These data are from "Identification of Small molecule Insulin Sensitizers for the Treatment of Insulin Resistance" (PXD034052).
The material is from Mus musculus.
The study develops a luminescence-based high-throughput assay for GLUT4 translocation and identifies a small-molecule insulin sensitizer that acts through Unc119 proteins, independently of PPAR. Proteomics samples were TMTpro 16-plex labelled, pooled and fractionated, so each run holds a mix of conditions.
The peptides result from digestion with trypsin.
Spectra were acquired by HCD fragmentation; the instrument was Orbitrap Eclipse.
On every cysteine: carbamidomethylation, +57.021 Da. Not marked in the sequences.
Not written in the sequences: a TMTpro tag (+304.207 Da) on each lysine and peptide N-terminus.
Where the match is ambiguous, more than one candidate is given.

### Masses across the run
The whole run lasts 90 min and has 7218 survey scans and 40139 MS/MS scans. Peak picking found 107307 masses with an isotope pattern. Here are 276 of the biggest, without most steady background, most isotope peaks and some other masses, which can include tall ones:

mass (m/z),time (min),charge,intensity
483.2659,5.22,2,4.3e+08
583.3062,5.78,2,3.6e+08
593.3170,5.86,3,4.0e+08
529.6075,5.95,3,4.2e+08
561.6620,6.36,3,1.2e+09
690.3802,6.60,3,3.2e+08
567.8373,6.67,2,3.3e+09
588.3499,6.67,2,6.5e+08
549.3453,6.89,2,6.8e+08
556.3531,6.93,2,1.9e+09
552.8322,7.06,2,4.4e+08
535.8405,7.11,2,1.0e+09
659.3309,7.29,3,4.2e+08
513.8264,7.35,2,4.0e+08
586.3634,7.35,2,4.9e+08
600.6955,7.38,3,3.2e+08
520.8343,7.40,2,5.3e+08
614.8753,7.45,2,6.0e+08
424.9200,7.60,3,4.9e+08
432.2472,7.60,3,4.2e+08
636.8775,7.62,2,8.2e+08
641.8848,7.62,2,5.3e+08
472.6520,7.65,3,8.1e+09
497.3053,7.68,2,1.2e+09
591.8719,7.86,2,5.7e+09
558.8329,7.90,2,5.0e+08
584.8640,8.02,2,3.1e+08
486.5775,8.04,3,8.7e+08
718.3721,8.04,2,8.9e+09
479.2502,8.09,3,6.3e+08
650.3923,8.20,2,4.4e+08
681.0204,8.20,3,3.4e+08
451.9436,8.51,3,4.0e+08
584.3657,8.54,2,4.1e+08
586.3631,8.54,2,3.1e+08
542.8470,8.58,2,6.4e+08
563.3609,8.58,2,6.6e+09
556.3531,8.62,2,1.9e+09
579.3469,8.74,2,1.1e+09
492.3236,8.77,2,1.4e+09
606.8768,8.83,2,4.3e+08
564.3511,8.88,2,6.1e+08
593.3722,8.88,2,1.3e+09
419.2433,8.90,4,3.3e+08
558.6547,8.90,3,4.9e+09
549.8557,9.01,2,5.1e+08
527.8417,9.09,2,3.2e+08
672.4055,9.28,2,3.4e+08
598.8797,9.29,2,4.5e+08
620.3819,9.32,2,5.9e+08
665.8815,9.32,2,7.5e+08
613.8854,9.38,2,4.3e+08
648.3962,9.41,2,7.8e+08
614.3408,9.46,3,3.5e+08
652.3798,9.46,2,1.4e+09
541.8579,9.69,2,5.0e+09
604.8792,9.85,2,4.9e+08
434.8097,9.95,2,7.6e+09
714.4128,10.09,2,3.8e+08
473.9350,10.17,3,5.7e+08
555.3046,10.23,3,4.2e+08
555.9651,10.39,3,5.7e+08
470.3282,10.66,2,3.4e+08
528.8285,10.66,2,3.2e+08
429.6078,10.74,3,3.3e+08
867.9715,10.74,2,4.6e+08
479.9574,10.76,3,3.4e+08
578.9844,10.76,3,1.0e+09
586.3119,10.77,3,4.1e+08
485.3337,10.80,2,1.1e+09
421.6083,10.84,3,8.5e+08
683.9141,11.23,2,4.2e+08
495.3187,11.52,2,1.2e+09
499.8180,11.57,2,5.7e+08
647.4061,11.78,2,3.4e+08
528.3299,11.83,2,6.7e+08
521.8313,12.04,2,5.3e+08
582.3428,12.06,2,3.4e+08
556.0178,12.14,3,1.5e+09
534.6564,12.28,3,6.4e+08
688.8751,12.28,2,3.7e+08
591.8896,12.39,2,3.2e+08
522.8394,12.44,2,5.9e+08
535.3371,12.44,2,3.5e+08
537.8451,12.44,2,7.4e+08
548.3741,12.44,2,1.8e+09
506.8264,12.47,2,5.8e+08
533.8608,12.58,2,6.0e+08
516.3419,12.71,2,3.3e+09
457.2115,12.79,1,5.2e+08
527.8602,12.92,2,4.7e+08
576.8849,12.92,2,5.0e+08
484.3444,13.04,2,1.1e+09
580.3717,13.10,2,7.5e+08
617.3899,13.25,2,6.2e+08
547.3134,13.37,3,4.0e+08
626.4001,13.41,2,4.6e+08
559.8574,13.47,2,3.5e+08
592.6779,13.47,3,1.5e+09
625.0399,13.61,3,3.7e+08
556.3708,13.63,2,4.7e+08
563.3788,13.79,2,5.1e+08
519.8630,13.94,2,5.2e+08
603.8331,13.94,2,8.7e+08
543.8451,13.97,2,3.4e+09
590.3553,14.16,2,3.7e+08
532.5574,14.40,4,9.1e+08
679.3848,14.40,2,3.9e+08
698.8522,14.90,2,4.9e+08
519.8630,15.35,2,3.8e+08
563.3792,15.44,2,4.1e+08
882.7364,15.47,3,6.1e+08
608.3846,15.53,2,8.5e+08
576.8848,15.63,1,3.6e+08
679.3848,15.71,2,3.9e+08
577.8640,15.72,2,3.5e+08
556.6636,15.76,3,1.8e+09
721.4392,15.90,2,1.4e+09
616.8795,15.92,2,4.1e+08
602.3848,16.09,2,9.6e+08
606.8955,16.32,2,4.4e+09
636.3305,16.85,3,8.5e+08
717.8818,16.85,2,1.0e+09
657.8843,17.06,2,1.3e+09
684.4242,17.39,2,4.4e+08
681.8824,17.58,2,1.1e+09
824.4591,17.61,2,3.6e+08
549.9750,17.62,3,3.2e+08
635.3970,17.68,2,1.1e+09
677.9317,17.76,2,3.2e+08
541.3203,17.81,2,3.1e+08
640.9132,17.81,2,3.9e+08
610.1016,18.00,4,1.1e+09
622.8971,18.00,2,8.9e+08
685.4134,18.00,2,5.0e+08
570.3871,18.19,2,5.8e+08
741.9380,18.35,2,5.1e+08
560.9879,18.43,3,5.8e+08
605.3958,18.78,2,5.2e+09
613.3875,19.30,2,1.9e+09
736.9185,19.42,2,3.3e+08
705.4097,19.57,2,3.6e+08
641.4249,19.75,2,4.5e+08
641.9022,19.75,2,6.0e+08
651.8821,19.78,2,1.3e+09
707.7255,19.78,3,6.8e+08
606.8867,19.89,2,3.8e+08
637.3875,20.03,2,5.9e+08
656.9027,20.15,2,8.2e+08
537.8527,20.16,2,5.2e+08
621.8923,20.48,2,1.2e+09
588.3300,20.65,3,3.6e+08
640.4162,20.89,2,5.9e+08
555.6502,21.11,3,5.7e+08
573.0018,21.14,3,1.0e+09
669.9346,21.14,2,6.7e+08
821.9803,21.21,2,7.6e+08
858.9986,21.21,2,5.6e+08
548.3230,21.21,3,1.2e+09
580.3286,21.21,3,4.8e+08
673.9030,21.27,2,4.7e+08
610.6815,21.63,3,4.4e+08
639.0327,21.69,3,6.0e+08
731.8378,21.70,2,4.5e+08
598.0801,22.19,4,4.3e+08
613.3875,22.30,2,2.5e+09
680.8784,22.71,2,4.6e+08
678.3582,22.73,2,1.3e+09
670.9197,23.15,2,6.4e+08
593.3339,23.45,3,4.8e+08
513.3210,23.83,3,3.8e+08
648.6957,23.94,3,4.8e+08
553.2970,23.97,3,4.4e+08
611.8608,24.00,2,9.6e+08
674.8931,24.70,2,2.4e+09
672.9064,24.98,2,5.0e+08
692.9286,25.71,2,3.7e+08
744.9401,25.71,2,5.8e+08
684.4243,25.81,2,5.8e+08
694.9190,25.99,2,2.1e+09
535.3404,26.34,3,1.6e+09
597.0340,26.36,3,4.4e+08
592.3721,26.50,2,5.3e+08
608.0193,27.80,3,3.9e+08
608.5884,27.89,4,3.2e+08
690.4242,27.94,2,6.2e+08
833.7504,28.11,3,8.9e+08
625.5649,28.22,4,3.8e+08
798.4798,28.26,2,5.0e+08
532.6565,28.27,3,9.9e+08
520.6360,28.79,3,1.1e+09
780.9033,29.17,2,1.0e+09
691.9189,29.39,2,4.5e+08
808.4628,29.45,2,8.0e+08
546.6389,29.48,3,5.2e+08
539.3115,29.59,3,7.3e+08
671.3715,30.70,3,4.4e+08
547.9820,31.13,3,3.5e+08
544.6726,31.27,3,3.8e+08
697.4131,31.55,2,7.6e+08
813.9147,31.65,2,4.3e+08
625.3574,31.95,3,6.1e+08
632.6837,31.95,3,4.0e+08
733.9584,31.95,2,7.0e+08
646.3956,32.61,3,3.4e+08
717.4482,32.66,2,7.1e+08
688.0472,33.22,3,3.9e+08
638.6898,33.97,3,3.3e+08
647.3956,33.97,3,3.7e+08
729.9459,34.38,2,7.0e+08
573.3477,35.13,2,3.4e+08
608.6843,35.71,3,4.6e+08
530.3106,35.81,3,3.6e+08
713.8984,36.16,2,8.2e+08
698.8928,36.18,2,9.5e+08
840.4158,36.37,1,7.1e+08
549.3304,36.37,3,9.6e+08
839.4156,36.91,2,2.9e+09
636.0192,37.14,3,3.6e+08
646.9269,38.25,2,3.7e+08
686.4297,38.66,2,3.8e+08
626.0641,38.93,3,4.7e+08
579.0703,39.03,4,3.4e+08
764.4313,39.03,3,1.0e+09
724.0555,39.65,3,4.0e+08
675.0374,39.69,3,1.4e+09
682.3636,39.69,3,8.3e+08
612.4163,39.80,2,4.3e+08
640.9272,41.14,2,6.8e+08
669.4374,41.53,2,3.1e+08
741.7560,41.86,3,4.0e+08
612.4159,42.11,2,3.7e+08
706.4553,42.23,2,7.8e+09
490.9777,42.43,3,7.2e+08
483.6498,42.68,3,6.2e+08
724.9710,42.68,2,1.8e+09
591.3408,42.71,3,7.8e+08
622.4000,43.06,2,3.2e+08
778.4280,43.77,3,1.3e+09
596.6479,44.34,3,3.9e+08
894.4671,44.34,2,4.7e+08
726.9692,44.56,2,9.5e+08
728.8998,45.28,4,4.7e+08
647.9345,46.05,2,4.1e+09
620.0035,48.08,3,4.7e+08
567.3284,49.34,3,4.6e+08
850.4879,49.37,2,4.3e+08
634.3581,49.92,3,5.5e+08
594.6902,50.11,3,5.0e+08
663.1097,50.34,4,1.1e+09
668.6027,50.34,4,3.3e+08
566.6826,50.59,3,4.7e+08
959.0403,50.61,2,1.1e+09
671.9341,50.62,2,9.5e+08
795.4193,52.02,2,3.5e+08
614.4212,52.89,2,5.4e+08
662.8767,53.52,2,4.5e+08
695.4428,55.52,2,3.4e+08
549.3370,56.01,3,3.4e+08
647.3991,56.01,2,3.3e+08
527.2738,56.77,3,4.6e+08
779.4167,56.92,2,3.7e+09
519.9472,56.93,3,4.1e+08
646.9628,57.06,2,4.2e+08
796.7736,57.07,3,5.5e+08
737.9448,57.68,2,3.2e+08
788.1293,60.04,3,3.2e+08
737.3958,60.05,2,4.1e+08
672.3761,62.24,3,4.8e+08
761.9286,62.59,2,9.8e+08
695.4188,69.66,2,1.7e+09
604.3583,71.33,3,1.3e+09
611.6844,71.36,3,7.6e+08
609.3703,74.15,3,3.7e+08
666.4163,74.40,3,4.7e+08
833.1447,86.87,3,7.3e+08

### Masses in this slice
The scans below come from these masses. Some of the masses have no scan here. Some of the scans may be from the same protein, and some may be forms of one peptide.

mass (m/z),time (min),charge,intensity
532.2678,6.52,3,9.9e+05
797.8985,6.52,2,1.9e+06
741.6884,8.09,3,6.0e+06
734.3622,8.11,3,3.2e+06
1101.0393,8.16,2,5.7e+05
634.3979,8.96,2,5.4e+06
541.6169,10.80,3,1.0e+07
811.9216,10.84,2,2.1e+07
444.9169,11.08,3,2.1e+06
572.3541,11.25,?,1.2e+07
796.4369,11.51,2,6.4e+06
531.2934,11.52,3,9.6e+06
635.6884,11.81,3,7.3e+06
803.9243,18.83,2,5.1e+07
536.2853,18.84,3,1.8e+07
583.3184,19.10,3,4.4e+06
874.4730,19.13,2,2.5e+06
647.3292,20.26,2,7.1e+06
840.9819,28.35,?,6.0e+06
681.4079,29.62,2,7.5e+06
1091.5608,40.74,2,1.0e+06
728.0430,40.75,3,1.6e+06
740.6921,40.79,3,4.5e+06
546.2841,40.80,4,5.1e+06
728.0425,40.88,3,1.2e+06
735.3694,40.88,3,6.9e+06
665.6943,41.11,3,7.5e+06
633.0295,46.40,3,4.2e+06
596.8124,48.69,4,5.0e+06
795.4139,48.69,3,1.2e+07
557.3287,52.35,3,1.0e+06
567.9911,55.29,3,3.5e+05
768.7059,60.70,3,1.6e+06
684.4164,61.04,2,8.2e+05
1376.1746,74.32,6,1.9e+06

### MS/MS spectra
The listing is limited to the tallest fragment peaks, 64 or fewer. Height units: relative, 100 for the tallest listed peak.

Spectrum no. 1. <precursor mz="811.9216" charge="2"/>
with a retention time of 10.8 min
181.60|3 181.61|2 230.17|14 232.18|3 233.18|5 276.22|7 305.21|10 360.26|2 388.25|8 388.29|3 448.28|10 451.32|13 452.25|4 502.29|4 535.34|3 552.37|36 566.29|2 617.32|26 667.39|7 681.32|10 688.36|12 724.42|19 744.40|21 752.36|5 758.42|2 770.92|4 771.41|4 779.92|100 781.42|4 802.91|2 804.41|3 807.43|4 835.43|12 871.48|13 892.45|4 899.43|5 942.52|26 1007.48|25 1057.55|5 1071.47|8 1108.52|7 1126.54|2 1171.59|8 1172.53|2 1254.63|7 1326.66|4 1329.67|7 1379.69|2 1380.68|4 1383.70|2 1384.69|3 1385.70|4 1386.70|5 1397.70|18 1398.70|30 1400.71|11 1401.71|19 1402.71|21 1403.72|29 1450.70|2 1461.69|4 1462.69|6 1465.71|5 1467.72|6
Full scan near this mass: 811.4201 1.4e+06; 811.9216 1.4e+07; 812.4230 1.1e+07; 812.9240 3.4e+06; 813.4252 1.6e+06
Peaks accounted for:
| m/z | ion |
|---|---|
| 451.32 | y1 |
| 552.37 | y2 |
| 667.39 | y3 |
| 724.42 | y4 |
| 871.48 | y5 |
| 942.52 | y6 |
| 1057.55 | y7 |
| 1171.59 | y8 |
| 452.25 | b1 |
| 566.29 | b2 |
| 681.32 | b3 |
| 752.36 | b4 |
| 899.43 | b5 |
| 1071.47 | b7 |
| 1172.53 | b8 |
| 535.34 | y2-17 |
| 502.29 | b2-64 |
| 617.32 | b3-64 |
| 688.36 | b4-64 |
| 835.43 | b5-64 |
| 892.45 | b6-64 |
| 1007.48 | b7-64 |
| 1108.52 | b8-64 |
| 779.92 | p-64^2 |
| 802.91 | p-18^2 |
| 305.21 | intact tag |
Matches:
* M(ox)NDAFGDTK (99%)
Source protein: Transcription intermediary factor 1-beta (Trim28, Q62318)

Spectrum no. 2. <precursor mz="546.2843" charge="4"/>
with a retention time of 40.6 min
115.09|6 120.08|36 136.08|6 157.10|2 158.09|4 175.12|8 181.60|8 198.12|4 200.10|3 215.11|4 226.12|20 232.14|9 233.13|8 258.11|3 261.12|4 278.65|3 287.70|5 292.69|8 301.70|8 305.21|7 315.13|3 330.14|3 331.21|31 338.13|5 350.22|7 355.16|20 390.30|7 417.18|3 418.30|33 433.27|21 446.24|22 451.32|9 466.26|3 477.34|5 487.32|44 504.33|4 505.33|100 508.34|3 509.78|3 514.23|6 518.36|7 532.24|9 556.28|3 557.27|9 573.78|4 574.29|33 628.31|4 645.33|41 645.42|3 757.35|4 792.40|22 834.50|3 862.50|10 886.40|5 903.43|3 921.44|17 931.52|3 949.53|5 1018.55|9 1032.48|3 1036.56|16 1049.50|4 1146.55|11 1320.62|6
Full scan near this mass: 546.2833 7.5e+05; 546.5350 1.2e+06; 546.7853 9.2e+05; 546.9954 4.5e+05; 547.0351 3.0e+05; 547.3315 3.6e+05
Peaks accounted for:
| m/z | ion |
|---|---|
| 175.12 | y1 |
| 232.14 | y2 |
| 331.21 | y3 |
| 446.24 | y4 |
| 574.29 | y5 |
| 645.33 | y6 |
| 792.40 | y7 |
| 921.44 | y8 |
| 1049.50 | y9 |
| 1146.55 | y10 |
| 573.78 | y10^2 |
| 1320.62 | y12 |
| 418.30 | b1 |
| 505.33 | b2 |
| 862.50 | b5 |
| 949.53 | b6 |
| 1036.56 | b7 |
| 158.09 | y1-17 |
| 215.11 | y2-17 |
| 556.28 | y5-18 |
| 557.27 | y5-17 |
| 278.65 | y5-18^2 |
| 628.31 | y6-17 |
| 903.43 | y8-18 |
| 1032.48 | y9-17 |
| 487.32 | b2-18 |
| 931.52 | b6-18 |
| 1018.55 | b7-18 |
| 390.30 | a1 |
| 477.34 | a2 |
| 834.50 | a5 |
| 157.10 | int(VG) |
| 198.12 | int(PQ-28) |
| 200.10 | int(AQ) |
| 226.12 | int(PQ) |
| 233.13 | int(PY-28) |
| 258.11 | int(QE) |
| 261.12 | int(PY) |
| 315.13 | int(AQD) |
| 338.13 | int(YSS) |
| 355.16 | int(PQE) |
| 532.24 | int(PPYSS) |
| 120.08 | imm(F) |
| 136.08 | imm(Y) |
| 305.21 | intact tag |
Matches:
* LSPPYSSPQEFAQDVGR (99%)
Source protein: Transcription intermediary factor 1-beta (Trim28, Q62318)

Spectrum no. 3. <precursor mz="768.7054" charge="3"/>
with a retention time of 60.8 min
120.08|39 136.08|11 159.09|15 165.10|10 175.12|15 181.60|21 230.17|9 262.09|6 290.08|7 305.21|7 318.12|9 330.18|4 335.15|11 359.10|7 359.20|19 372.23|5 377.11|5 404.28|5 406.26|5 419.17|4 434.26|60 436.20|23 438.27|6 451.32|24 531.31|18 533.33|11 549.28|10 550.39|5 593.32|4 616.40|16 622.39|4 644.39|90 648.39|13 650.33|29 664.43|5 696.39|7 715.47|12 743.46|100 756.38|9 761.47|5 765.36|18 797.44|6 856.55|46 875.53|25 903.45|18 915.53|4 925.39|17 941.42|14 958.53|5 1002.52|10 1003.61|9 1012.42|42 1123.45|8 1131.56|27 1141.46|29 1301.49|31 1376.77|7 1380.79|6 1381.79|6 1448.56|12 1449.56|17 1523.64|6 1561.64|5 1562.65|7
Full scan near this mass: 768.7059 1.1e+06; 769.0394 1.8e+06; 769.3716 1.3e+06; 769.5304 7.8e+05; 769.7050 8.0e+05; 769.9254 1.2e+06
Peaks accounted for:
| m/z | ion |
|---|---|
| 175.12 | y1 |
| 335.15 | y2 |
| 436.20 | y3 |
| 549.28 | y4 |
| 650.33 | y5 |
| 765.36 | y6 |
| 925.39 | y7 |
| 1012.42 | y8 |
| 1141.46 | y9 |
| 1301.49 | y10 |
| 1448.56 | y11 |
| 1561.64 | y12 |
| 434.26 | b1 |
| 531.31 | b2 |
| 644.39 | b3 |
| 743.46 | b4 |
| 856.55 | b5 |
| 1003.61 | b6 |
| 318.12 | y2-17 |
| 419.17 | y3-17 |
| 1123.45 | y9-18 |
| 406.26 | a1 |
| 616.40 | a3 |
| 715.47 | a4 |
| 262.09 | int(TC) |
| 290.08 | int(CE) |
| 359.10 | int(CES-18) |
| 377.11 | int(CES) |
| 120.08 | imm(F) |
| 305.21 | intact tag |
| 1449.56 | y11+i |
| 1562.65 | y12+i |
Matches:
* EPLVLFCESCDTLTCR (99%)
Source protein: Transcription intermediary factor 1-beta (Trim28, Q62318)

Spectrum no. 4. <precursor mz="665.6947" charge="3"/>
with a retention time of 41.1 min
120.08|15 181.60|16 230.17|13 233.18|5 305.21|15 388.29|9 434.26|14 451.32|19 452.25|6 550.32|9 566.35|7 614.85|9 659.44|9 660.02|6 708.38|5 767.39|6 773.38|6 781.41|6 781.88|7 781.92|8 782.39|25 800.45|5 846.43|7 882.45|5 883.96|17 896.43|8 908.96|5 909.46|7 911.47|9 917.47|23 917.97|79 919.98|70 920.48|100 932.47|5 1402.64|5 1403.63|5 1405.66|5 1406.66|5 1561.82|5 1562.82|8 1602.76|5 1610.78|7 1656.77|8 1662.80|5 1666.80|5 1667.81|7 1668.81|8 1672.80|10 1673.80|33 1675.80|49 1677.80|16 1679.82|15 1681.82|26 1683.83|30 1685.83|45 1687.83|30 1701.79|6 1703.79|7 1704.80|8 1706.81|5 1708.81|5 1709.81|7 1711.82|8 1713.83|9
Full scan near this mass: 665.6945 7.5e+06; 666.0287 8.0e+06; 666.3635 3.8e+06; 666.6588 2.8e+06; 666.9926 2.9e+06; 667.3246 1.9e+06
Peaks accounted for: no assignments
Matches: none found

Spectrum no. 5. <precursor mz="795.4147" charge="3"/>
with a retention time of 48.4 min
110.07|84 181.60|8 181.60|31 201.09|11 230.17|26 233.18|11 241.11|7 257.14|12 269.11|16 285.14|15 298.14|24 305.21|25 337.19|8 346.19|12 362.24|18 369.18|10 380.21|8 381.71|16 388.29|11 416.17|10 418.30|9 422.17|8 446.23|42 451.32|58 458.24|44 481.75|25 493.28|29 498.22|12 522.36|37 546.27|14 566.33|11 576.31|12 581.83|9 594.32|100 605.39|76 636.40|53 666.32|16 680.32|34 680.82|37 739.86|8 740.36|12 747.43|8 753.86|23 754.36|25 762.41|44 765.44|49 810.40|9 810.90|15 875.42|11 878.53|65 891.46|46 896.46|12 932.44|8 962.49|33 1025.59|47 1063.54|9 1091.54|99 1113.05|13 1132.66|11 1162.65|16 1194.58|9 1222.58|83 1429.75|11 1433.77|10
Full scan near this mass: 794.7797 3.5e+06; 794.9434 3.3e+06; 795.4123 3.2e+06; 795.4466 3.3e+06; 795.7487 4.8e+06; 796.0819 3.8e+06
Peaks accounted for:
| m/z | ion |
|---|---|
| 451.32 | y1 |
| 522.36 | y2 |
| 636.40 | y3 |
| 765.44 | y4 |
| 878.53 | y5 |
| 1025.59 | y6 |
| 1162.65 | y7 |
| 581.83 | y7^2 |
| 362.24 | b1 |
| 493.28 | b2 |
| 594.32 | b3 |
| 762.41 | b5 |
| 891.46 | b6 |
| 962.49 | b7 |
| 1091.54 | b8 |
| 1222.58 | b9 |
| 680.32 | b10^2 |
| 753.86 | b11^2 |
| 810.40 | b12^2 |
| 747.43 | y4-18 |
| 576.31 | b3-18 |
| 566.33 | a3 |
| 1063.54 | a8 |
| 1194.58 | a9 |
| 201.09 | int(AE) |
| 241.11 | int(MH-28) |
| 257.14 | int(HF-28) |
| 269.11 | int(MH) |
| 285.14 | int(HF) |
| 298.14 | int(PAE) |
| 369.18 | int(PAEA) |
| 416.17 | int(MHF) |
| 498.22 | int(PAEAE) |
| 110.07 | imm(H) |
| 305.21 | intact tag |
| 680.82 | b10^2+i |
| 754.36 | b11^2+i |
| 810.90 | b12^2+i |
Matches:
* GMTPAEAEMHFLENAK (99%)
Source protein: Band 4.1-like protein 3 (Epb41l3, Q9WV92)

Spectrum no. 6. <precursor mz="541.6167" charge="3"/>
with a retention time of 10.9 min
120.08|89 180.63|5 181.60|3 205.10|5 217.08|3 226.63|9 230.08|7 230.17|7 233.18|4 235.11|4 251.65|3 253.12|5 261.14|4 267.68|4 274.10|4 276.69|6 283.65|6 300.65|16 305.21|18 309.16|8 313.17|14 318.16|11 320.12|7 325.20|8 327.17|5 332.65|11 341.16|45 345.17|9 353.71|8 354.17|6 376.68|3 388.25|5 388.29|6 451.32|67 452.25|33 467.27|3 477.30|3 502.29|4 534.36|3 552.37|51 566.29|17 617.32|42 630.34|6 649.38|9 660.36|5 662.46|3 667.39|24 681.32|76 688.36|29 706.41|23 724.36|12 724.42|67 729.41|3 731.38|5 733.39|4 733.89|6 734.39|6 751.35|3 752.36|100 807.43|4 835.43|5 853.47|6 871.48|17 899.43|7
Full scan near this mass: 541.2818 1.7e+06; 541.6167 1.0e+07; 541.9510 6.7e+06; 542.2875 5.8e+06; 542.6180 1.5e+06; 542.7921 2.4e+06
Same neutral mass as scan 1, at another charge and at about the same time. Recurring here: that scan's b3, b4, b5, y1, y2, y3, y4 and y5.
Peaks accounted for:
| m/z | ion |
|---|---|
| 451.32 | y1 |
| 552.37 | y2 |
| 276.69 | y2^2 |
| 667.39 | y3 |
| 724.42 | y4 |
| 871.48 | y5 |
| 452.25 | b1 |
| 566.29 | b2 |
| 681.32 | b3 |
| 752.36 | b4 |
| 899.43 | b5 |
| 534.36 | y2-18 |
| 267.68 | y2-18^2 |
| 649.38 | y3-18 |
| 325.20 | y3-18^2 |
| 706.41 | y4-18 |
| 353.71 | y4-18^2 |
| 853.47 | y5-18 |
| 502.29 | b2-64 |
| 617.32 | b3-64 |
| 688.36 | b4-64 |
| 835.43 | b5-64 |
| 724.36 | a4 |
| 205.10 | int(FG) |
| 217.08 | int(DT) |
| 230.08 | int(ND) |
| 274.10 | int(GDT) |
| 320.12 | int(FGD) |
| 120.08 | imm(F) |
| 305.21 | intact tag |
Matches:
* M(ox)NDAFGDTK (99%)
Source protein: Transcription intermediary factor 1-beta (Trim28, Q62318)

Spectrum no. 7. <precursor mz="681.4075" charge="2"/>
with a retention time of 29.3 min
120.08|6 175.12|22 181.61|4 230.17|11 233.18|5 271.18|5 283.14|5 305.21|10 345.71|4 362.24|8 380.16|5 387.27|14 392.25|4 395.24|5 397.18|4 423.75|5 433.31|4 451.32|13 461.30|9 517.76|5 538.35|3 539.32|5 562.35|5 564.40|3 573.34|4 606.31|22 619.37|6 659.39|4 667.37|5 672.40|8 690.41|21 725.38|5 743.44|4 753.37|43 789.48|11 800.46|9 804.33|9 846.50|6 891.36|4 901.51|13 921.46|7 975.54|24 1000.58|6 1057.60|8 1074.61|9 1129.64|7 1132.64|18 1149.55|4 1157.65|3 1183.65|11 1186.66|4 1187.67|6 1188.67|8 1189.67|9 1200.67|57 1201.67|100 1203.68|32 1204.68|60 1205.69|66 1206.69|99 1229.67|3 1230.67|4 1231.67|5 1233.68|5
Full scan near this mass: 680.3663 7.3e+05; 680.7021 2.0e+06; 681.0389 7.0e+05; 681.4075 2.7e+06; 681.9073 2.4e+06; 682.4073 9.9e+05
Peaks accounted for:
| m/z | ion |
|---|---|
| 175.12 | y1 |
| 387.27 | y3 |
| 573.34 | y5 |
| 672.40 | y6 |
| 743.44 | y7 |
| 800.46 | y8 |
| 901.51 | y9 |
| 1000.58 | y10 |
| 362.24 | b1 |
| 461.30 | b2 |
| 562.35 | b3 |
| 619.37 | b4 |
| 690.41 | b5 |
| 789.48 | b6 |
| 846.50 | b7 |
| 975.54 | b8 |
| 1074.61 | b9 |
| 271.18 | y2-17 |
| 433.31 | a2 |
| 305.21 | intact tag |
Matches:
* GVTGAVGEVLR (99%)
Source protein: Autophagy-related protein 2 homolog B (Atg2b, Q80XK6)

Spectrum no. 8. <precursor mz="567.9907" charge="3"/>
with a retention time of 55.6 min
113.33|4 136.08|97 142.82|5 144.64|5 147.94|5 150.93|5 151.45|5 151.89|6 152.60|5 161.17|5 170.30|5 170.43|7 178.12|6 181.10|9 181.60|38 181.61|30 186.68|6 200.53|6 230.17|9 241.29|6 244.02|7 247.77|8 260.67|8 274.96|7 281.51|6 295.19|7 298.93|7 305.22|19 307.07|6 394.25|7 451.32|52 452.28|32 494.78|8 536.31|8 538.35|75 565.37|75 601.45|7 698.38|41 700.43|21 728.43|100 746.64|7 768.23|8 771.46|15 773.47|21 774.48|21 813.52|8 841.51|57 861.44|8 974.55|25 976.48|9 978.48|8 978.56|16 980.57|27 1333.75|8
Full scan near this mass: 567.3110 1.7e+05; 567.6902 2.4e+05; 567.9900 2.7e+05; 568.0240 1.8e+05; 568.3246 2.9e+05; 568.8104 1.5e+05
Peaks accounted for:
| m/z | ion |
|---|---|
| 451.32 | y1 |
| 538.35 | y2 |
| 698.38 | y3 |
| 861.44 | y4 |
| 452.28 | b1 |
| 565.37 | b2 |
| 728.43 | b3 |
| 841.51 | b4 |
| 260.67 | y2-18^2 |
| 700.43 | a3 |
| 813.52 | a4 |
| 136.08 | imm(Y) |
| 305.22 | intact tag |
Matches:
* FLYLYCSK (99%)
Source protein: Autophagy-related protein 2 homolog B (Atg2b, Q80XK6)

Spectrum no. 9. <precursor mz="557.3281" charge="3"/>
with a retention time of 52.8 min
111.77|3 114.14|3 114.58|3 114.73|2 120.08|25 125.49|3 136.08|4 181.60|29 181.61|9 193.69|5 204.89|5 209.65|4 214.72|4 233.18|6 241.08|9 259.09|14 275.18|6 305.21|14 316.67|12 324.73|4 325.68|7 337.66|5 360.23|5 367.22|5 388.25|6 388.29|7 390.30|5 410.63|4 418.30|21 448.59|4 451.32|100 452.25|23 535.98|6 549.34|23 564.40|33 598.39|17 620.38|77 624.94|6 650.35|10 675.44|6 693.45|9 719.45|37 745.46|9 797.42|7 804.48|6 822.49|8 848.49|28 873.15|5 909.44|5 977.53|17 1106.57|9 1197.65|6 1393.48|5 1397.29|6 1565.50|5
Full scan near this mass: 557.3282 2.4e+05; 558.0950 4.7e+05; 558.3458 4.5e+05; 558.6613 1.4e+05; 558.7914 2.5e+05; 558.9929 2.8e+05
Peaks accounted for:
| m/z | ion |
|---|---|
| 451.32 | y1 |
| 564.40 | y2 |
| 693.45 | y3 |
| 822.49 | y4 |
| 418.30 | b1 |
| 549.34 | b2 |
| 620.38 | b3 |
| 719.45 | b4 |
| 848.49 | b5 |
| 977.53 | b6 |
| 1106.57 | b7 |
| 675.44 | y3-18 |
| 804.48 | y4-18 |
| 390.30 | a1 |
| 241.08 | int(EE-18) |
| 259.09 | int(EE) |
| 305.21 | intact tag |
Matches:
* LMAVEEELK (99%)
Source protein: RAS protein activator like 2 (Rasal2, E9PW37)

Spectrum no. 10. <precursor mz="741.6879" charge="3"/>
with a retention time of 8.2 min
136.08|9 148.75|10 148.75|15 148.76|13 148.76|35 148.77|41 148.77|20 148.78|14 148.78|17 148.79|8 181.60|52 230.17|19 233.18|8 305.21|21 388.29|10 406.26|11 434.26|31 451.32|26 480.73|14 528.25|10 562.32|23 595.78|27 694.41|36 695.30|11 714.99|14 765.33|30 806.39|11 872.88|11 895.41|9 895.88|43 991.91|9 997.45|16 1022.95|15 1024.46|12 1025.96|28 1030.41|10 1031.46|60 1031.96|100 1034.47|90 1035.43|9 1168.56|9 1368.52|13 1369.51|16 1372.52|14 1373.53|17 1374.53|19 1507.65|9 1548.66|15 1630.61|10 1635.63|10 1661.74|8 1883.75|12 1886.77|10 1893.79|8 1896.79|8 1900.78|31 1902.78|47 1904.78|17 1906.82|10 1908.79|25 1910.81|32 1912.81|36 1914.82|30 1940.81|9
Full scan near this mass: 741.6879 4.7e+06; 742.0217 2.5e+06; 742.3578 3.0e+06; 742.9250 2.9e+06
Peaks accounted for:
| m/z | ion |
|---|---|
| 451.32 | y1 |
| 694.41 | y4 |
| 480.73 | y6^2 |
| 595.78 | y8^2 |
| 1548.66 | y11 |
| 1661.74 | y12 |
| 895.41 | y13^2 |
| 434.26 | b1 |
| 562.32 | b2 |
| 406.26 | a1 |
| 305.21 | intact tag |
Matches:
* EQINEDTEEDGGEK + a sodium ion in place of a proton (+21.982 Da) (site open) (40%)
Source protein: High mobility group nucleosome-binding domain-containing protein 5 (Hmgn5, Q9JL35), if the peptide is right

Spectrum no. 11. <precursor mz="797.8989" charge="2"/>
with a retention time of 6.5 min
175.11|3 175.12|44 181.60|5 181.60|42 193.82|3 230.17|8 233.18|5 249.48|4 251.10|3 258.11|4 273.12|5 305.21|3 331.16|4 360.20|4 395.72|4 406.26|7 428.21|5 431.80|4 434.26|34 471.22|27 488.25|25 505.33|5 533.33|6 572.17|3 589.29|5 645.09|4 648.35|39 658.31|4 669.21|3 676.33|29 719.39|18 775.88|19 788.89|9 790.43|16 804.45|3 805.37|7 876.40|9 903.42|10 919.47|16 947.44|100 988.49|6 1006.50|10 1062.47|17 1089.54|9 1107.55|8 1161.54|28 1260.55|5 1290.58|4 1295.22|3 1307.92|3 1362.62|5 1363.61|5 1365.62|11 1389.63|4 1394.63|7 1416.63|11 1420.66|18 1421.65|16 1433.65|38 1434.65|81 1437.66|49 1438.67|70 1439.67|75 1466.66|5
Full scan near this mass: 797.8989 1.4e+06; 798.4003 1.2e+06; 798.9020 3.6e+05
Peaks accounted for:
| m/z | ion |
|---|---|
| 175.12 | y1 |
| 488.25 | y4 |
| 589.29 | y5 |
| 676.33 | y6 |
| 805.37 | y7 |
| 876.40 | y8 |
| 947.44 | y9 |
| 1062.47 | y10 |
| 1161.54 | y11 |
| 434.26 | b1 |
| 533.33 | b2 |
| 648.35 | b3 |
| 719.39 | b4 |
| 790.43 | b5 |
| 919.47 | b6 |
| 1006.50 | b7 |
| 1107.55 | b8 |
| 1420.66 | b11 |
| 273.12 | y2-17 |
| 471.22 | y4-17 |
| 658.31 | y6-18 |
| 988.49 | b7-18 |
| 1089.54 | b8-18 |
| 406.26 | a1 |
| 505.33 | a2 |
| 788.89 | p-18^2 |
| 258.11 | int(DAA) |
| 305.21 | intact tag |
Matches:
* EVDAAESTPTDR (99%)
Source protein: Band 4.1-like protein 3 (Epb41l3, Q9WV92)

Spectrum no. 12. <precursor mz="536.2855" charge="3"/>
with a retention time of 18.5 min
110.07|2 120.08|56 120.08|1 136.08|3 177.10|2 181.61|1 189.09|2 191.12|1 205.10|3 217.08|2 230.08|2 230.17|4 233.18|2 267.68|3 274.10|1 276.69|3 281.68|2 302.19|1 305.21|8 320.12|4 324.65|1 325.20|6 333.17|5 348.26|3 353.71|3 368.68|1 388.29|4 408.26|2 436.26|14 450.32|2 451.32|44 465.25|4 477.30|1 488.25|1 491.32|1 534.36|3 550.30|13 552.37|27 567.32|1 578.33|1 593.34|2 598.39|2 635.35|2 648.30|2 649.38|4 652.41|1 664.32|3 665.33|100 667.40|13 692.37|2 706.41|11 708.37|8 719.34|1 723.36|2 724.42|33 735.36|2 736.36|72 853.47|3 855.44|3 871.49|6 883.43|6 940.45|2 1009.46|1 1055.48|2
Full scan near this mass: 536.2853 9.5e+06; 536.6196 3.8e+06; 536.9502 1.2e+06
Against scan 6, this peptide measures about 15.99 Da lighter. Shared peaks include scan 6's y1, y2, y2^2, y3, y4 and y5. Shifted by that mass: scan 6's b1 to 436.26, b2 to 550.30, b3 to 665.33, b4 to 736.36, b5 to 883.43.
Peaks accounted for:
| m/z | ion |
|---|---|
| 451.32 | y1 |
| 552.37 | y2 |
| 276.69 | y2^2 |
| 667.40 | y3 |
| 724.42 | y4 |
| 871.49 | y5 |
| 436.26 | b1 |
| 550.30 | b2 |
| 665.33 | b3 |
| 736.36 | b4 |
| 883.43 | b5 |
| 940.45 | b6 |
| 1055.48 | b7 |
| 534.36 | y2-18 |
| 267.68 | y2-18^2 |
| 649.38 | y3-18 |
| 325.20 | y3-18^2 |
| 706.41 | y4-18 |
| 353.71 | y4-18^2 |
| 853.47 | y5-18 |
| 648.30 | b3-17 |
| 719.34 | b4-17 |
| 408.26 | a1 |
| 708.37 | a4 |
| 855.44 | a5 |
| 177.10 | int(FG-28) |
| 189.09 | int(DT-28) |
| 205.10 | int(FG) |
| 217.08 | int(DT) |
| 230.08 | int(ND) |
| 274.10 | int(GDT) |
| 320.12 | int(FGD) |
| 120.08 | imm(F) |
| 305.21 | intact tag |
Matches:
* MNDAFGDTK (99%)
Source protein: Transcription intermediary factor 1-beta (Trim28, Q62318)

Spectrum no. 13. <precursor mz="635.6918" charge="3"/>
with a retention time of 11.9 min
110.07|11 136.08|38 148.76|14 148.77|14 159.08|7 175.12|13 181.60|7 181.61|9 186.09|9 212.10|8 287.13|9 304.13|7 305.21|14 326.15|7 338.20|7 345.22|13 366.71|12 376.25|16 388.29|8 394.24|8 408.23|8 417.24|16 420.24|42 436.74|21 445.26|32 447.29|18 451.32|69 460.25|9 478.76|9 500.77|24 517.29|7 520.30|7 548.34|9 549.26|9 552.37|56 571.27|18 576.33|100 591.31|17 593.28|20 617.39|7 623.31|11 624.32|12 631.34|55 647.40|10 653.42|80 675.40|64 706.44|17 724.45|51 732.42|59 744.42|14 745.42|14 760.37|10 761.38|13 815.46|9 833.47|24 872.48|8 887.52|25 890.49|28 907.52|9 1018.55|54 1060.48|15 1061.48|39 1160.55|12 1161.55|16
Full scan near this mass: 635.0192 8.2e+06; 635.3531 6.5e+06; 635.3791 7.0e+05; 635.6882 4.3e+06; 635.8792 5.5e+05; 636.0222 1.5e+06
Peaks accounted for:
| m/z | ion |
|---|---|
| 451.32 | y1 |
| 552.37 | y2 |
| 653.42 | y3 |
| 724.45 | y4 |
| 887.52 | y5 |
| 376.25 | b1 |
| 447.29 | b2 |
| 576.33 | b3 |
| 675.40 | b4 |
| 732.42 | b5 |
| 833.47 | b6 |
| 890.49 | b7 |
| 1018.55 | b8 |
| 706.44 | y4-18 |
| 815.46 | b6-18 |
| 872.48 | b7-18 |
| 548.34 | a3 |
| 647.40 | a4 |
| 159.08 | int(GT) |
| 186.09 | int(GQ) |
| 287.13 | int(TGQ) |
| 136.08 | imm(Y) |
| 305.21 | intact tag |
Matches:
* AAEVGTGQYATTK (99%)
Source protein: Band 4.1-like protein 3 (Epb41l3, Q9WV92)

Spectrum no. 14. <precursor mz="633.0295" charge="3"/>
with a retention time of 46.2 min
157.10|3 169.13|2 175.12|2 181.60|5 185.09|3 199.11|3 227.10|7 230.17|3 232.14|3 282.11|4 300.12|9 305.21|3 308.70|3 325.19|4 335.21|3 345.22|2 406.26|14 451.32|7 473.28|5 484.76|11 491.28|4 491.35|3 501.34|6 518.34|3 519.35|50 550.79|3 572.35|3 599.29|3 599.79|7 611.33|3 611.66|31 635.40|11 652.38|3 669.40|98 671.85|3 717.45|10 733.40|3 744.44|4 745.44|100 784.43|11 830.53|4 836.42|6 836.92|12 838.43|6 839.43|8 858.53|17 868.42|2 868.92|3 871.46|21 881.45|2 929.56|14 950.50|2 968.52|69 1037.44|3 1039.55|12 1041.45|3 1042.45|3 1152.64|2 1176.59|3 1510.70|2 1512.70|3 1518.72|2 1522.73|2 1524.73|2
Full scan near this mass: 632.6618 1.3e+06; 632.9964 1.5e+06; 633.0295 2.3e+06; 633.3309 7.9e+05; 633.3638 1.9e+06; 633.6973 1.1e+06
Peaks accounted for:
| m/z | ion |
|---|---|
| 175.12 | y1 |
| 232.14 | y2 |
| 345.22 | y3 |
| 473.28 | y4 |
| 572.35 | y5 |
| 669.40 | y6 |
| 335.21 | y6^2 |
| 784.43 | y7 |
| 871.46 | y8 |
| 968.52 | y9 |
| 484.76 | y9^2 |
| 1039.55 | y10 |
| 1152.64 | y11 |
| 406.26 | b1 |
| 519.35 | b2 |
| 745.44 | b4 |
| 858.53 | b5 |
| 929.56 | b6 |
| 652.38 | y6-17 |
| 950.50 | y9-18 |
| 501.34 | b2-18 |
| 491.35 | a2 |
| 717.45 | a4 |
| 830.53 | a5 |
| 157.10 | int(PS-28) |
| 185.09 | int(PS) |
| 199.11 | int(PE-28) |
| 227.10 | int(PE) |
| 282.11 | int(PSD-18) |
| 300.12 | int(PSD) |
| 325.19 | int(PVQ) |
| 305.21 | intact tag |
Matches:
* TLPEIAPSDPVQIGR (99%)
Source protein: Autophagy-related protein 2 homolog B (Atg2b, Q80XK6)

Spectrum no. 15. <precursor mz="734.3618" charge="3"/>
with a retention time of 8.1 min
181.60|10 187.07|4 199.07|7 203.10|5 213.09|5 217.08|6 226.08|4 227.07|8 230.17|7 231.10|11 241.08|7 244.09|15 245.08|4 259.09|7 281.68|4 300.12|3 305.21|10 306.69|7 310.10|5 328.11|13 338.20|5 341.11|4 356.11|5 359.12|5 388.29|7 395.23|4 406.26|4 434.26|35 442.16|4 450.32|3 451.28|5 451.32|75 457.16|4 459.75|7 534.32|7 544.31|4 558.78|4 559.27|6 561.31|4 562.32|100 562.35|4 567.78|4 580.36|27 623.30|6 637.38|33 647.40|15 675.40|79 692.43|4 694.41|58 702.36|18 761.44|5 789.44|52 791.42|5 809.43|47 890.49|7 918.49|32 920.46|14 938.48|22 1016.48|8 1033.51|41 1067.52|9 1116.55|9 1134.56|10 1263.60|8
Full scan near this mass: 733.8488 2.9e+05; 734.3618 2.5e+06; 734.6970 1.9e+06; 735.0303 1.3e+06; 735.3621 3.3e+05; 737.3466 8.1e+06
Peaks accounted for:
| m/z | ion |
|---|---|
| 451.32 | y1 |
| 580.36 | y2 |
| 637.38 | y3 |
| 694.41 | y4 |
| 809.43 | y5 |
| 938.48 | y6 |
| 1067.52 | y7 |
| 434.26 | b1 |
| 562.32 | b2 |
| 675.40 | b3 |
| 789.44 | b4 |
| 918.49 | b5 |
| 1033.51 | b6 |
| 1134.56 | b7 |
| 1263.60 | b8 |
| 562.35 | y2-18 |
| 281.68 | y2-18^2 |
| 791.42 | y5-18 |
| 920.46 | y6-18 |
| 544.31 | b2-18 |
| 1016.48 | b6-17 |
| 1116.55 | b7-18 |
| 406.26 | a1 |
| 534.32 | a2 |
| 647.40 | a3 |
| 761.44 | a4 |
| 890.49 | a5 |
| 187.07 | int(GE) |
| 199.07 | int(DT-18) |
| 203.10 | int(TE-28) |
| 213.09 | int(TE-18) |
| 217.08 | int(DT) |
| 226.08 | int(NE-18) |
| 227.07 | int(ED-18) |
| 231.10 | int(TE) |
| 241.08 | int(EE-18) |
| 244.09 | int(NE) |
| 245.08 | int(ED) |
| 259.09 | int(EE) |
| 341.11 | int(NED-18) |
| 359.12 | int(NED) |
| 305.21 | intact tag |
Matches:
* EQINEDTEEDGGEK (99%)
Source protein: High mobility group nucleosome-binding domain-containing protein 5 (Hmgn5, Q9JL35)

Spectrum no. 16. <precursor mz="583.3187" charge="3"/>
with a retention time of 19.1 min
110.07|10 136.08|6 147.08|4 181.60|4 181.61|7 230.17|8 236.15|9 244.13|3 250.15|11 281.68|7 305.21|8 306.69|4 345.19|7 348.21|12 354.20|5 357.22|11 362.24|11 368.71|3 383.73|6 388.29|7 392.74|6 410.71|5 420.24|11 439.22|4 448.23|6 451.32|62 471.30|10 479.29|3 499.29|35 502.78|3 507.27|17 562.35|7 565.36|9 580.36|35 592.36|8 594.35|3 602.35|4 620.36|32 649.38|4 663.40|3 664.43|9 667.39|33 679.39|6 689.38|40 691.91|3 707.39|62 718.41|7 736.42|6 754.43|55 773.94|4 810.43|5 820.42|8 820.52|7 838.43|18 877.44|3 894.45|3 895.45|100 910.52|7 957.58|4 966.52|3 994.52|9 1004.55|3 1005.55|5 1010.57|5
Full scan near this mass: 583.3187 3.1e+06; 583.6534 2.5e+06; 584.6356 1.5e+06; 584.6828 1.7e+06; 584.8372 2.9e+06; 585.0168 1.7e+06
Peaks accounted for:
| m/z | ion |
|---|---|
| 451.32 | y1 |
| 580.36 | y2 |
| 667.39 | y3 |
| 754.43 | y4 |
| 910.52 | y6 |
| 420.24 | b1 |
| 507.27 | b2 |
| 620.36 | b3 |
| 707.39 | b4 |
| 838.43 | b5 |
| 895.45 | b6 |
| 994.52 | b7 |
| 562.35 | y2-18 |
| 281.68 | y2-18^2 |
| 649.38 | y3-18 |
| 736.42 | y4-18 |
| 368.71 | y4-18^2 |
| 602.35 | b3-18 |
| 689.38 | b4-18 |
| 820.42 | b5-18 |
| 877.44 | b6-18 |
| 592.36 | a3 |
| 679.39 | a4 |
| 810.43 | a5 |
| 966.52 | a7 |
| 244.13 | int(GVS) |
| 305.21 | intact tag |
Matches:
* DSLSMGVSSEK (99%)
Source protein: Autophagy-related protein 2 homolog B (Atg2b, Q80XK6)

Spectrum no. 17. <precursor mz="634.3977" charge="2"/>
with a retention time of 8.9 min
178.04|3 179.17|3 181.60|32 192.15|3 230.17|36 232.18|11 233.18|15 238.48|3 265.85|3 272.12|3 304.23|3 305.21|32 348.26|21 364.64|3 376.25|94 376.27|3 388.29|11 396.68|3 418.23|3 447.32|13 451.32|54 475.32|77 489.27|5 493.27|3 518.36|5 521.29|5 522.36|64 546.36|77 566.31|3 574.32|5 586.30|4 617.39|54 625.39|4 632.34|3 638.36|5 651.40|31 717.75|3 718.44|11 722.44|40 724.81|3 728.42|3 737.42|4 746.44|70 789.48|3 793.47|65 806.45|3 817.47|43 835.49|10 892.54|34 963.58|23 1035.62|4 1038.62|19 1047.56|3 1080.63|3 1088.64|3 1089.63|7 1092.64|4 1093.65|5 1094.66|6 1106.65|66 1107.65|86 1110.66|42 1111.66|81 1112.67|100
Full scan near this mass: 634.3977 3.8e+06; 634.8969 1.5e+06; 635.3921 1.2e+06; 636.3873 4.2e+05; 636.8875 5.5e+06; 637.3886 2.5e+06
Peaks accounted for:
| m/z | ion |
|---|---|
| 451.32 | y1 |
| 522.36 | y2 |
| 651.40 | y3 |
| 722.44 | y4 |
| 793.47 | y5 |
| 892.54 | y6 |
| 376.25 | b1 |
| 475.32 | b2 |
| 546.36 | b3 |
| 617.39 | b4 |
| 746.44 | b5 |
| 817.47 | b6 |
| 728.42 | b5-18 |
| 348.26 | a1 |
| 447.32 | a2 |
| 518.36 | a3 |
| 718.44 | a5 |
| 789.48 | a6 |
| 625.39 | p-18^2 |
| 272.12 | int(AAE) |
| 305.21 | intact tag |
Matches:
* AVAAEAK (99%)
Source protein: High mobility group nucleosome-binding domain-containing protein 5 (Hmgn5, Q9JL35)

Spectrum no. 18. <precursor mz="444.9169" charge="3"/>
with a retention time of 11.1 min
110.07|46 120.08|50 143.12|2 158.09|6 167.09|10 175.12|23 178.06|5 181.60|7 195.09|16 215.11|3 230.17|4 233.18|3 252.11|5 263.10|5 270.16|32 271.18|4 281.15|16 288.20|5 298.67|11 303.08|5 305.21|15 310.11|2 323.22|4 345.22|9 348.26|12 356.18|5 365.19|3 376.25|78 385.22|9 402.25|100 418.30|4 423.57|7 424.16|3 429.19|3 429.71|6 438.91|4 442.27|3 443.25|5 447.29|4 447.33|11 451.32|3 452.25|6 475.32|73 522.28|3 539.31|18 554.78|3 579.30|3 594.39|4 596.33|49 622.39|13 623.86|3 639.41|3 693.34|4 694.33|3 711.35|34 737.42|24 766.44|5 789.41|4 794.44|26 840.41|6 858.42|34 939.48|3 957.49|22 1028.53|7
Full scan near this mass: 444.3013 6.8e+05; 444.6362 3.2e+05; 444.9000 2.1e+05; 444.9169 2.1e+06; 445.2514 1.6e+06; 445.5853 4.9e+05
Peaks accounted for:
| m/z | ion |
|---|---|
| 175.12 | y1 |
| 288.20 | y2 |
| 345.22 | y3 |
| 402.25 | y4 |
| 539.31 | y5 |
| 270.16 | y5^2 |
| 596.33 | y6 |
| 298.67 | y6^2 |
| 711.35 | y7 |
| 356.18 | y7^2 |
| 858.42 | y8 |
| 429.71 | y8^2 |
| 957.49 | y9 |
| 376.25 | b1 |
| 475.32 | b2 |
| 622.39 | b3 |
| 737.42 | b4 |
| 794.44 | b5 |
| 158.09 | y1-17 |
| 271.18 | y2-17 |
| 385.22 | y4-17 |
| 522.28 | y5-17 |
| 579.30 | y6-17 |
| 693.34 | y7-18 |
| 694.33 | y7-17 |
| 840.41 | y8-18 |
| 939.48 | y9-18 |
| 348.26 | a1 |
| 447.33 | a2 |
| 594.39 | a3 |
| 766.44 | a5 |
| 438.91 | p-18^3 |
| 167.09 | int(GH-28) |
| 195.09 | int(GH) |
| 252.11 | int(GHG) |
| 263.10 | int(FD) |
| 310.11 | int(DGH) |
| 365.19 | int(HGGI) |
| 110.07 | imm(H) |
| 120.08 | imm(F) |
| 305.21 | intact tag |
Matches:
* AVFDGHGGIR (99%)
Source protein: Integrin-linked kinase-associated serine/threonine phosphatase 2C (Ilkap, Q8R0F6)

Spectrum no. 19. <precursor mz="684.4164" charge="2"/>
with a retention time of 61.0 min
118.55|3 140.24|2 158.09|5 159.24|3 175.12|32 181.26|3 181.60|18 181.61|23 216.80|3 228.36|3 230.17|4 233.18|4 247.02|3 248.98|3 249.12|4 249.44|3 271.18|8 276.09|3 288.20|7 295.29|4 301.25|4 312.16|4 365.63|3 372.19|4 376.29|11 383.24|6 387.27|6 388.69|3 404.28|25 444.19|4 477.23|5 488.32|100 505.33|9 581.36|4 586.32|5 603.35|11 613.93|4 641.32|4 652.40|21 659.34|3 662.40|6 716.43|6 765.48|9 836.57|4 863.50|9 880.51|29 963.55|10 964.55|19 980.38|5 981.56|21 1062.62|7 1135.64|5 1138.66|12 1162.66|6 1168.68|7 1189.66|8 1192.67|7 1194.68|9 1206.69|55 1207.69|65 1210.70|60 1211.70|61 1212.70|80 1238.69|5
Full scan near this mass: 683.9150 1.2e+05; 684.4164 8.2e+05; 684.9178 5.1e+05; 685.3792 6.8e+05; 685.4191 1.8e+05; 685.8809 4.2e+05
Peaks accounted for:
| m/z | ion |
|---|---|
| 175.12 | y1 |
| 288.20 | y2 |
| 387.27 | y3 |
| 488.32 | y4 |
| 603.35 | y5 |
| 716.43 | y6 |
| 863.50 | y7 |
| 964.55 | y8 |
| 404.28 | b1 |
| 505.33 | b2 |
| 652.40 | b3 |
| 765.48 | b4 |
| 880.51 | b5 |
| 981.56 | b6 |
| 158.09 | y1-17 |
| 271.18 | y2-17 |
| 586.32 | y5-17 |
| 963.55 | b6-18 |
| 1062.62 | b7-18 |
| 376.29 | a1 |
| 477.23 | int(TFID) |
Matches:
* VTFIDTVLR (99%)
Source protein: Autophagy-related protein 2 homolog B (Atg2b, Q80XK6)

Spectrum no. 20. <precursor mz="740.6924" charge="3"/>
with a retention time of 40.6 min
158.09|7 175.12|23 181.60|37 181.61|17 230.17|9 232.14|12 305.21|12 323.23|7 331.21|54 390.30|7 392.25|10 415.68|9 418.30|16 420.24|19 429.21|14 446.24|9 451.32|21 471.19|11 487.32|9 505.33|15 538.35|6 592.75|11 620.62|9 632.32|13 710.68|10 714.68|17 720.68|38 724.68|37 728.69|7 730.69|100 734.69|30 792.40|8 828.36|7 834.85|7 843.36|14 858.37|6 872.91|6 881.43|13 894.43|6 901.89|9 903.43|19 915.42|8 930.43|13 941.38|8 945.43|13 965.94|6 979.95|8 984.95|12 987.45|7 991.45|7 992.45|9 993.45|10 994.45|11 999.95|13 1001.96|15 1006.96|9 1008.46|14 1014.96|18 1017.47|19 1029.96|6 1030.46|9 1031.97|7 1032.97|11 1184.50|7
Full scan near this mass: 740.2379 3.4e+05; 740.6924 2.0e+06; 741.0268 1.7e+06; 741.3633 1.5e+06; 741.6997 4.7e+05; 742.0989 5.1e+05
Against scan 2, the neutral mass is about 37.95 Da heavier. Recurring here: scan 2's b1, b2, y1, y2, y3, y4 and y7. Moved by the same mass, divided by the ion's charge: scan 2's y10 to 1184.50, y10^2 to 592.75.
Peaks accounted for:
| m/z | ion |
|---|---|
| 175.12 | y1 |
| 232.14 | y2 |
| 331.21 | y3 |
| 446.24 | y4 |
| 792.40 | y7 |
| 1184.50 | y10 |
| 592.75 | y10^2 |
| 858.37 | y15^2 |
| 901.89 | y16^2 |
| 418.30 | b1 |
| 505.33 | b2 |
| 158.09 | y1-17 |
| 429.21 | y4-17 |
| 941.38 | y8-18 |
| 471.19 | y8-18^2 |
| 487.32 | b2-18 |
| 390.30 | a1 |
| 734.69 | p-18^3 |
| 305.21 | intact tag |
Matches:
* LSPPYSSPQEFAQDVGR and a calcium ion in place of two protons (+37.947 Da), position not fixed by the fragments (90%)
Source protein: Transcription intermediary factor 1-beta (Trim28, Q62318)

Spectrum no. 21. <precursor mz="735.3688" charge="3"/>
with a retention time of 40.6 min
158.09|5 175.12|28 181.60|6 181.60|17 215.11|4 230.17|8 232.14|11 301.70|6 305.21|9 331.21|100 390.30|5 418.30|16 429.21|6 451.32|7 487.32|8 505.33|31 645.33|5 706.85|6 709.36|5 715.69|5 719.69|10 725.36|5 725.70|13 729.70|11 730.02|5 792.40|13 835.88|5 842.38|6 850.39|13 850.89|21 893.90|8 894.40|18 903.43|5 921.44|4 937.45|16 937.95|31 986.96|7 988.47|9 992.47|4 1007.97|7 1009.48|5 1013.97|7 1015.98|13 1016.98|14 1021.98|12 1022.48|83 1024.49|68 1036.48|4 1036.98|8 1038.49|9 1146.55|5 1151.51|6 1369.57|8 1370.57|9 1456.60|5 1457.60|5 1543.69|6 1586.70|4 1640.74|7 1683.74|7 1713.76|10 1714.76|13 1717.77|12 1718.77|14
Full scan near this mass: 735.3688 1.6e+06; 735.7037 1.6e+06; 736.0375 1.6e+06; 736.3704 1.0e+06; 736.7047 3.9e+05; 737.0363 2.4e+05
Peaks accounted for: no assignments
Matches: no reliable match

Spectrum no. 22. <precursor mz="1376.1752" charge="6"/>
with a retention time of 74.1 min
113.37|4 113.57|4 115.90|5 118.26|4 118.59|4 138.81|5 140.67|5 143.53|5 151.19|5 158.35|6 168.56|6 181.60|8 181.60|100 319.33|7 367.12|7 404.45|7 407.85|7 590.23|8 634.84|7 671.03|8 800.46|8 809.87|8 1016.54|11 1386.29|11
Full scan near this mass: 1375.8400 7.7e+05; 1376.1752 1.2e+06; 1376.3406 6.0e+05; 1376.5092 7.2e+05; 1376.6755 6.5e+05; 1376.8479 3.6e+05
Peaks accounted for: no assignments
Matches: unassigned

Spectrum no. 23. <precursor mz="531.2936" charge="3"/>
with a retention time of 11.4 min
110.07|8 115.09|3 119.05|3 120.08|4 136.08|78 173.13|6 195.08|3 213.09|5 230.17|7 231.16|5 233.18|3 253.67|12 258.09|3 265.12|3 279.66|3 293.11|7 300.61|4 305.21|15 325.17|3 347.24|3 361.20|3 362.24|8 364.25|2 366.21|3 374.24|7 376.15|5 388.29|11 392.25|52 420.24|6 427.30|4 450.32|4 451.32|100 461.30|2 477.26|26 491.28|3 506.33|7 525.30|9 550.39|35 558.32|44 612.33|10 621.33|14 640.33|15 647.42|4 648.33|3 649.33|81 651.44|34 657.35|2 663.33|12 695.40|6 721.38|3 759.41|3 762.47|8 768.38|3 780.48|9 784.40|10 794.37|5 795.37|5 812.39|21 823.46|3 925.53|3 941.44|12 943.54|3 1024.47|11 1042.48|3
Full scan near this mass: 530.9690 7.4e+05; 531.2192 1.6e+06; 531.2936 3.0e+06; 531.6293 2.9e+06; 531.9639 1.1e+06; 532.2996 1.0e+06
Peaks accounted for:
| m/z | ion |
|---|---|
| 451.32 | y1 |
| 550.39 | y2 |
| 651.44 | y3 |
| 780.48 | y4 |
| 943.54 | y5 |
| 392.25 | b1 |
| 649.33 | b3 |
| 812.39 | b4 |
| 941.44 | b5 |
| 1042.48 | b6 |
| 762.47 | y4-18 |
| 925.53 | y5-18 |
| 1024.47 | b6-18 |
| 364.25 | a1 |
| 461.30 | a2 |
| 621.33 | a3 |
| 784.40 | a4 |
| 258.09 | int(PC) |
| 265.12 | int(YE-28) |
| 293.11 | int(YE) |
| 136.08 | imm(Y) |
| 305.21 | intact tag |
Matches:
* SPCYETVK (99%)
Source protein: Tetraspanin-4 (Tspan4, Q9DCK3)

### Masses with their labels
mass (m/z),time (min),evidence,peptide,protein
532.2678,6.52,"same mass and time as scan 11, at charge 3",EVDAAESTPTDR,Epb41l3
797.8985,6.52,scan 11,EVDAAESTPTDR,Epb41l3
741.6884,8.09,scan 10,EQINEDTEEDGGEK with a sodium ion in place of a proton (+21.982 Da) (unlocalised) (only a guess),"Hmgn5, if the peptide is right"
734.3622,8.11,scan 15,EQINEDTEEDGGEK,Hmgn5
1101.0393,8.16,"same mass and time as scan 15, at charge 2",EQINEDTEEDGGEK,Hmgn5
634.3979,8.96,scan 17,AVAAEAK,Hmgn5
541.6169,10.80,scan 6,M(ox)NDAFGDTK,Trim28
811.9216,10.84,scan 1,M(ox)NDAFGDTK,Trim28
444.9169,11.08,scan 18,AVFDGHGGIR,Ilkap
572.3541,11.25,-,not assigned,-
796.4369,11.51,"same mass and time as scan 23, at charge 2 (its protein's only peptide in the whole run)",SPCYETVK,Tspan4 (rests on one peptide)
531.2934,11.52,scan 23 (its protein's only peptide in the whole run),SPCYETVK,Tspan4 (rests on one peptide)
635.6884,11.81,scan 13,AAEVGTGQYATTK,Epb41l3
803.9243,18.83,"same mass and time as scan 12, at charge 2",MNDAFGDTK,Trim28
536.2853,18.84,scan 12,MNDAFGDTK,Trim28
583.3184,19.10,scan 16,DSLSMGVSSEK,Atg2b
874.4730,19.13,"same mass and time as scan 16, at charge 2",DSLSMGVSSEK,Atg2b
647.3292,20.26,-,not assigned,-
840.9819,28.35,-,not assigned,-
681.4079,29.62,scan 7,GVTGAVGEVLR,Atg2b
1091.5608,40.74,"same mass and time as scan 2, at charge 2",LSPPYSSPQEFAQDVGR,Trim28
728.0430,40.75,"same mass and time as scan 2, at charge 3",LSPPYSSPQEFAQDVGR,Trim28
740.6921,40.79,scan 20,LSPPYSSPQEFAQDVGR with a calcium ion in place of two protons (+37.947 Da); the site is not settled,Trim28
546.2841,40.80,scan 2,LSPPYSSPQEFAQDVGR,Trim28
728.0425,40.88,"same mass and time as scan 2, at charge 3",LSPPYSSPQEFAQDVGR,Trim28
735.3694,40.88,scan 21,not assigned,-
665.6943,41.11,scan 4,not assigned,-
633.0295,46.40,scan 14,TLPEIAPSDPVQIGR,Atg2b
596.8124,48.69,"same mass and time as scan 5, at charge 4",GMTPAEAEMHFLENAK,Epb41l3
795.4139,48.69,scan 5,GMTPAEAEMHFLENAK,Epb41l3
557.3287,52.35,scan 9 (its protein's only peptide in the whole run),LMAVEEELK,Rasal2 (rests on one peptide)
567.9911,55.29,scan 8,FLYLYCSK,Atg2b
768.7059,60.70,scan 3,EPLVLFCESCDTLTCR,Trim28
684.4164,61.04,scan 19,VTFIDTVLR,Atg2b
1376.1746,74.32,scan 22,not assigned,-

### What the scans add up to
- Scans 1, 2, 3, 6, 12 and 20: 3 peptides of Transcription intermediary factor 1-beta (Trim28, Q62318). These scans cover residues 216-231, 751-767 and 796-804 of its 834 residues.
- Scans 5, 11 and 13: 3 peptides of Band 4.1-like protein 3 (Epb41l3, Q9WV92). These scans cover residues 284-299, 471-483 and 718-729 of its 929 residues.
- Scans 7, 8, 14, 16 and 19: 5 peptides of Autophagy-related protein 2 homolog B (Atg2b, Q80XK6). These scans cover residues 166-174, 273-287, 378-388, 1660-1667 and 2020-2030 of its 2075 residues.
- Scans 15 and 17: 2 peptides of High mobility group nucleosome-binding domain-containing protein 5 (Hmgn5, Q9JL35). These scans cover residues 99-112 and 115-121 of its 406 residues. Scan 10 may belong here too.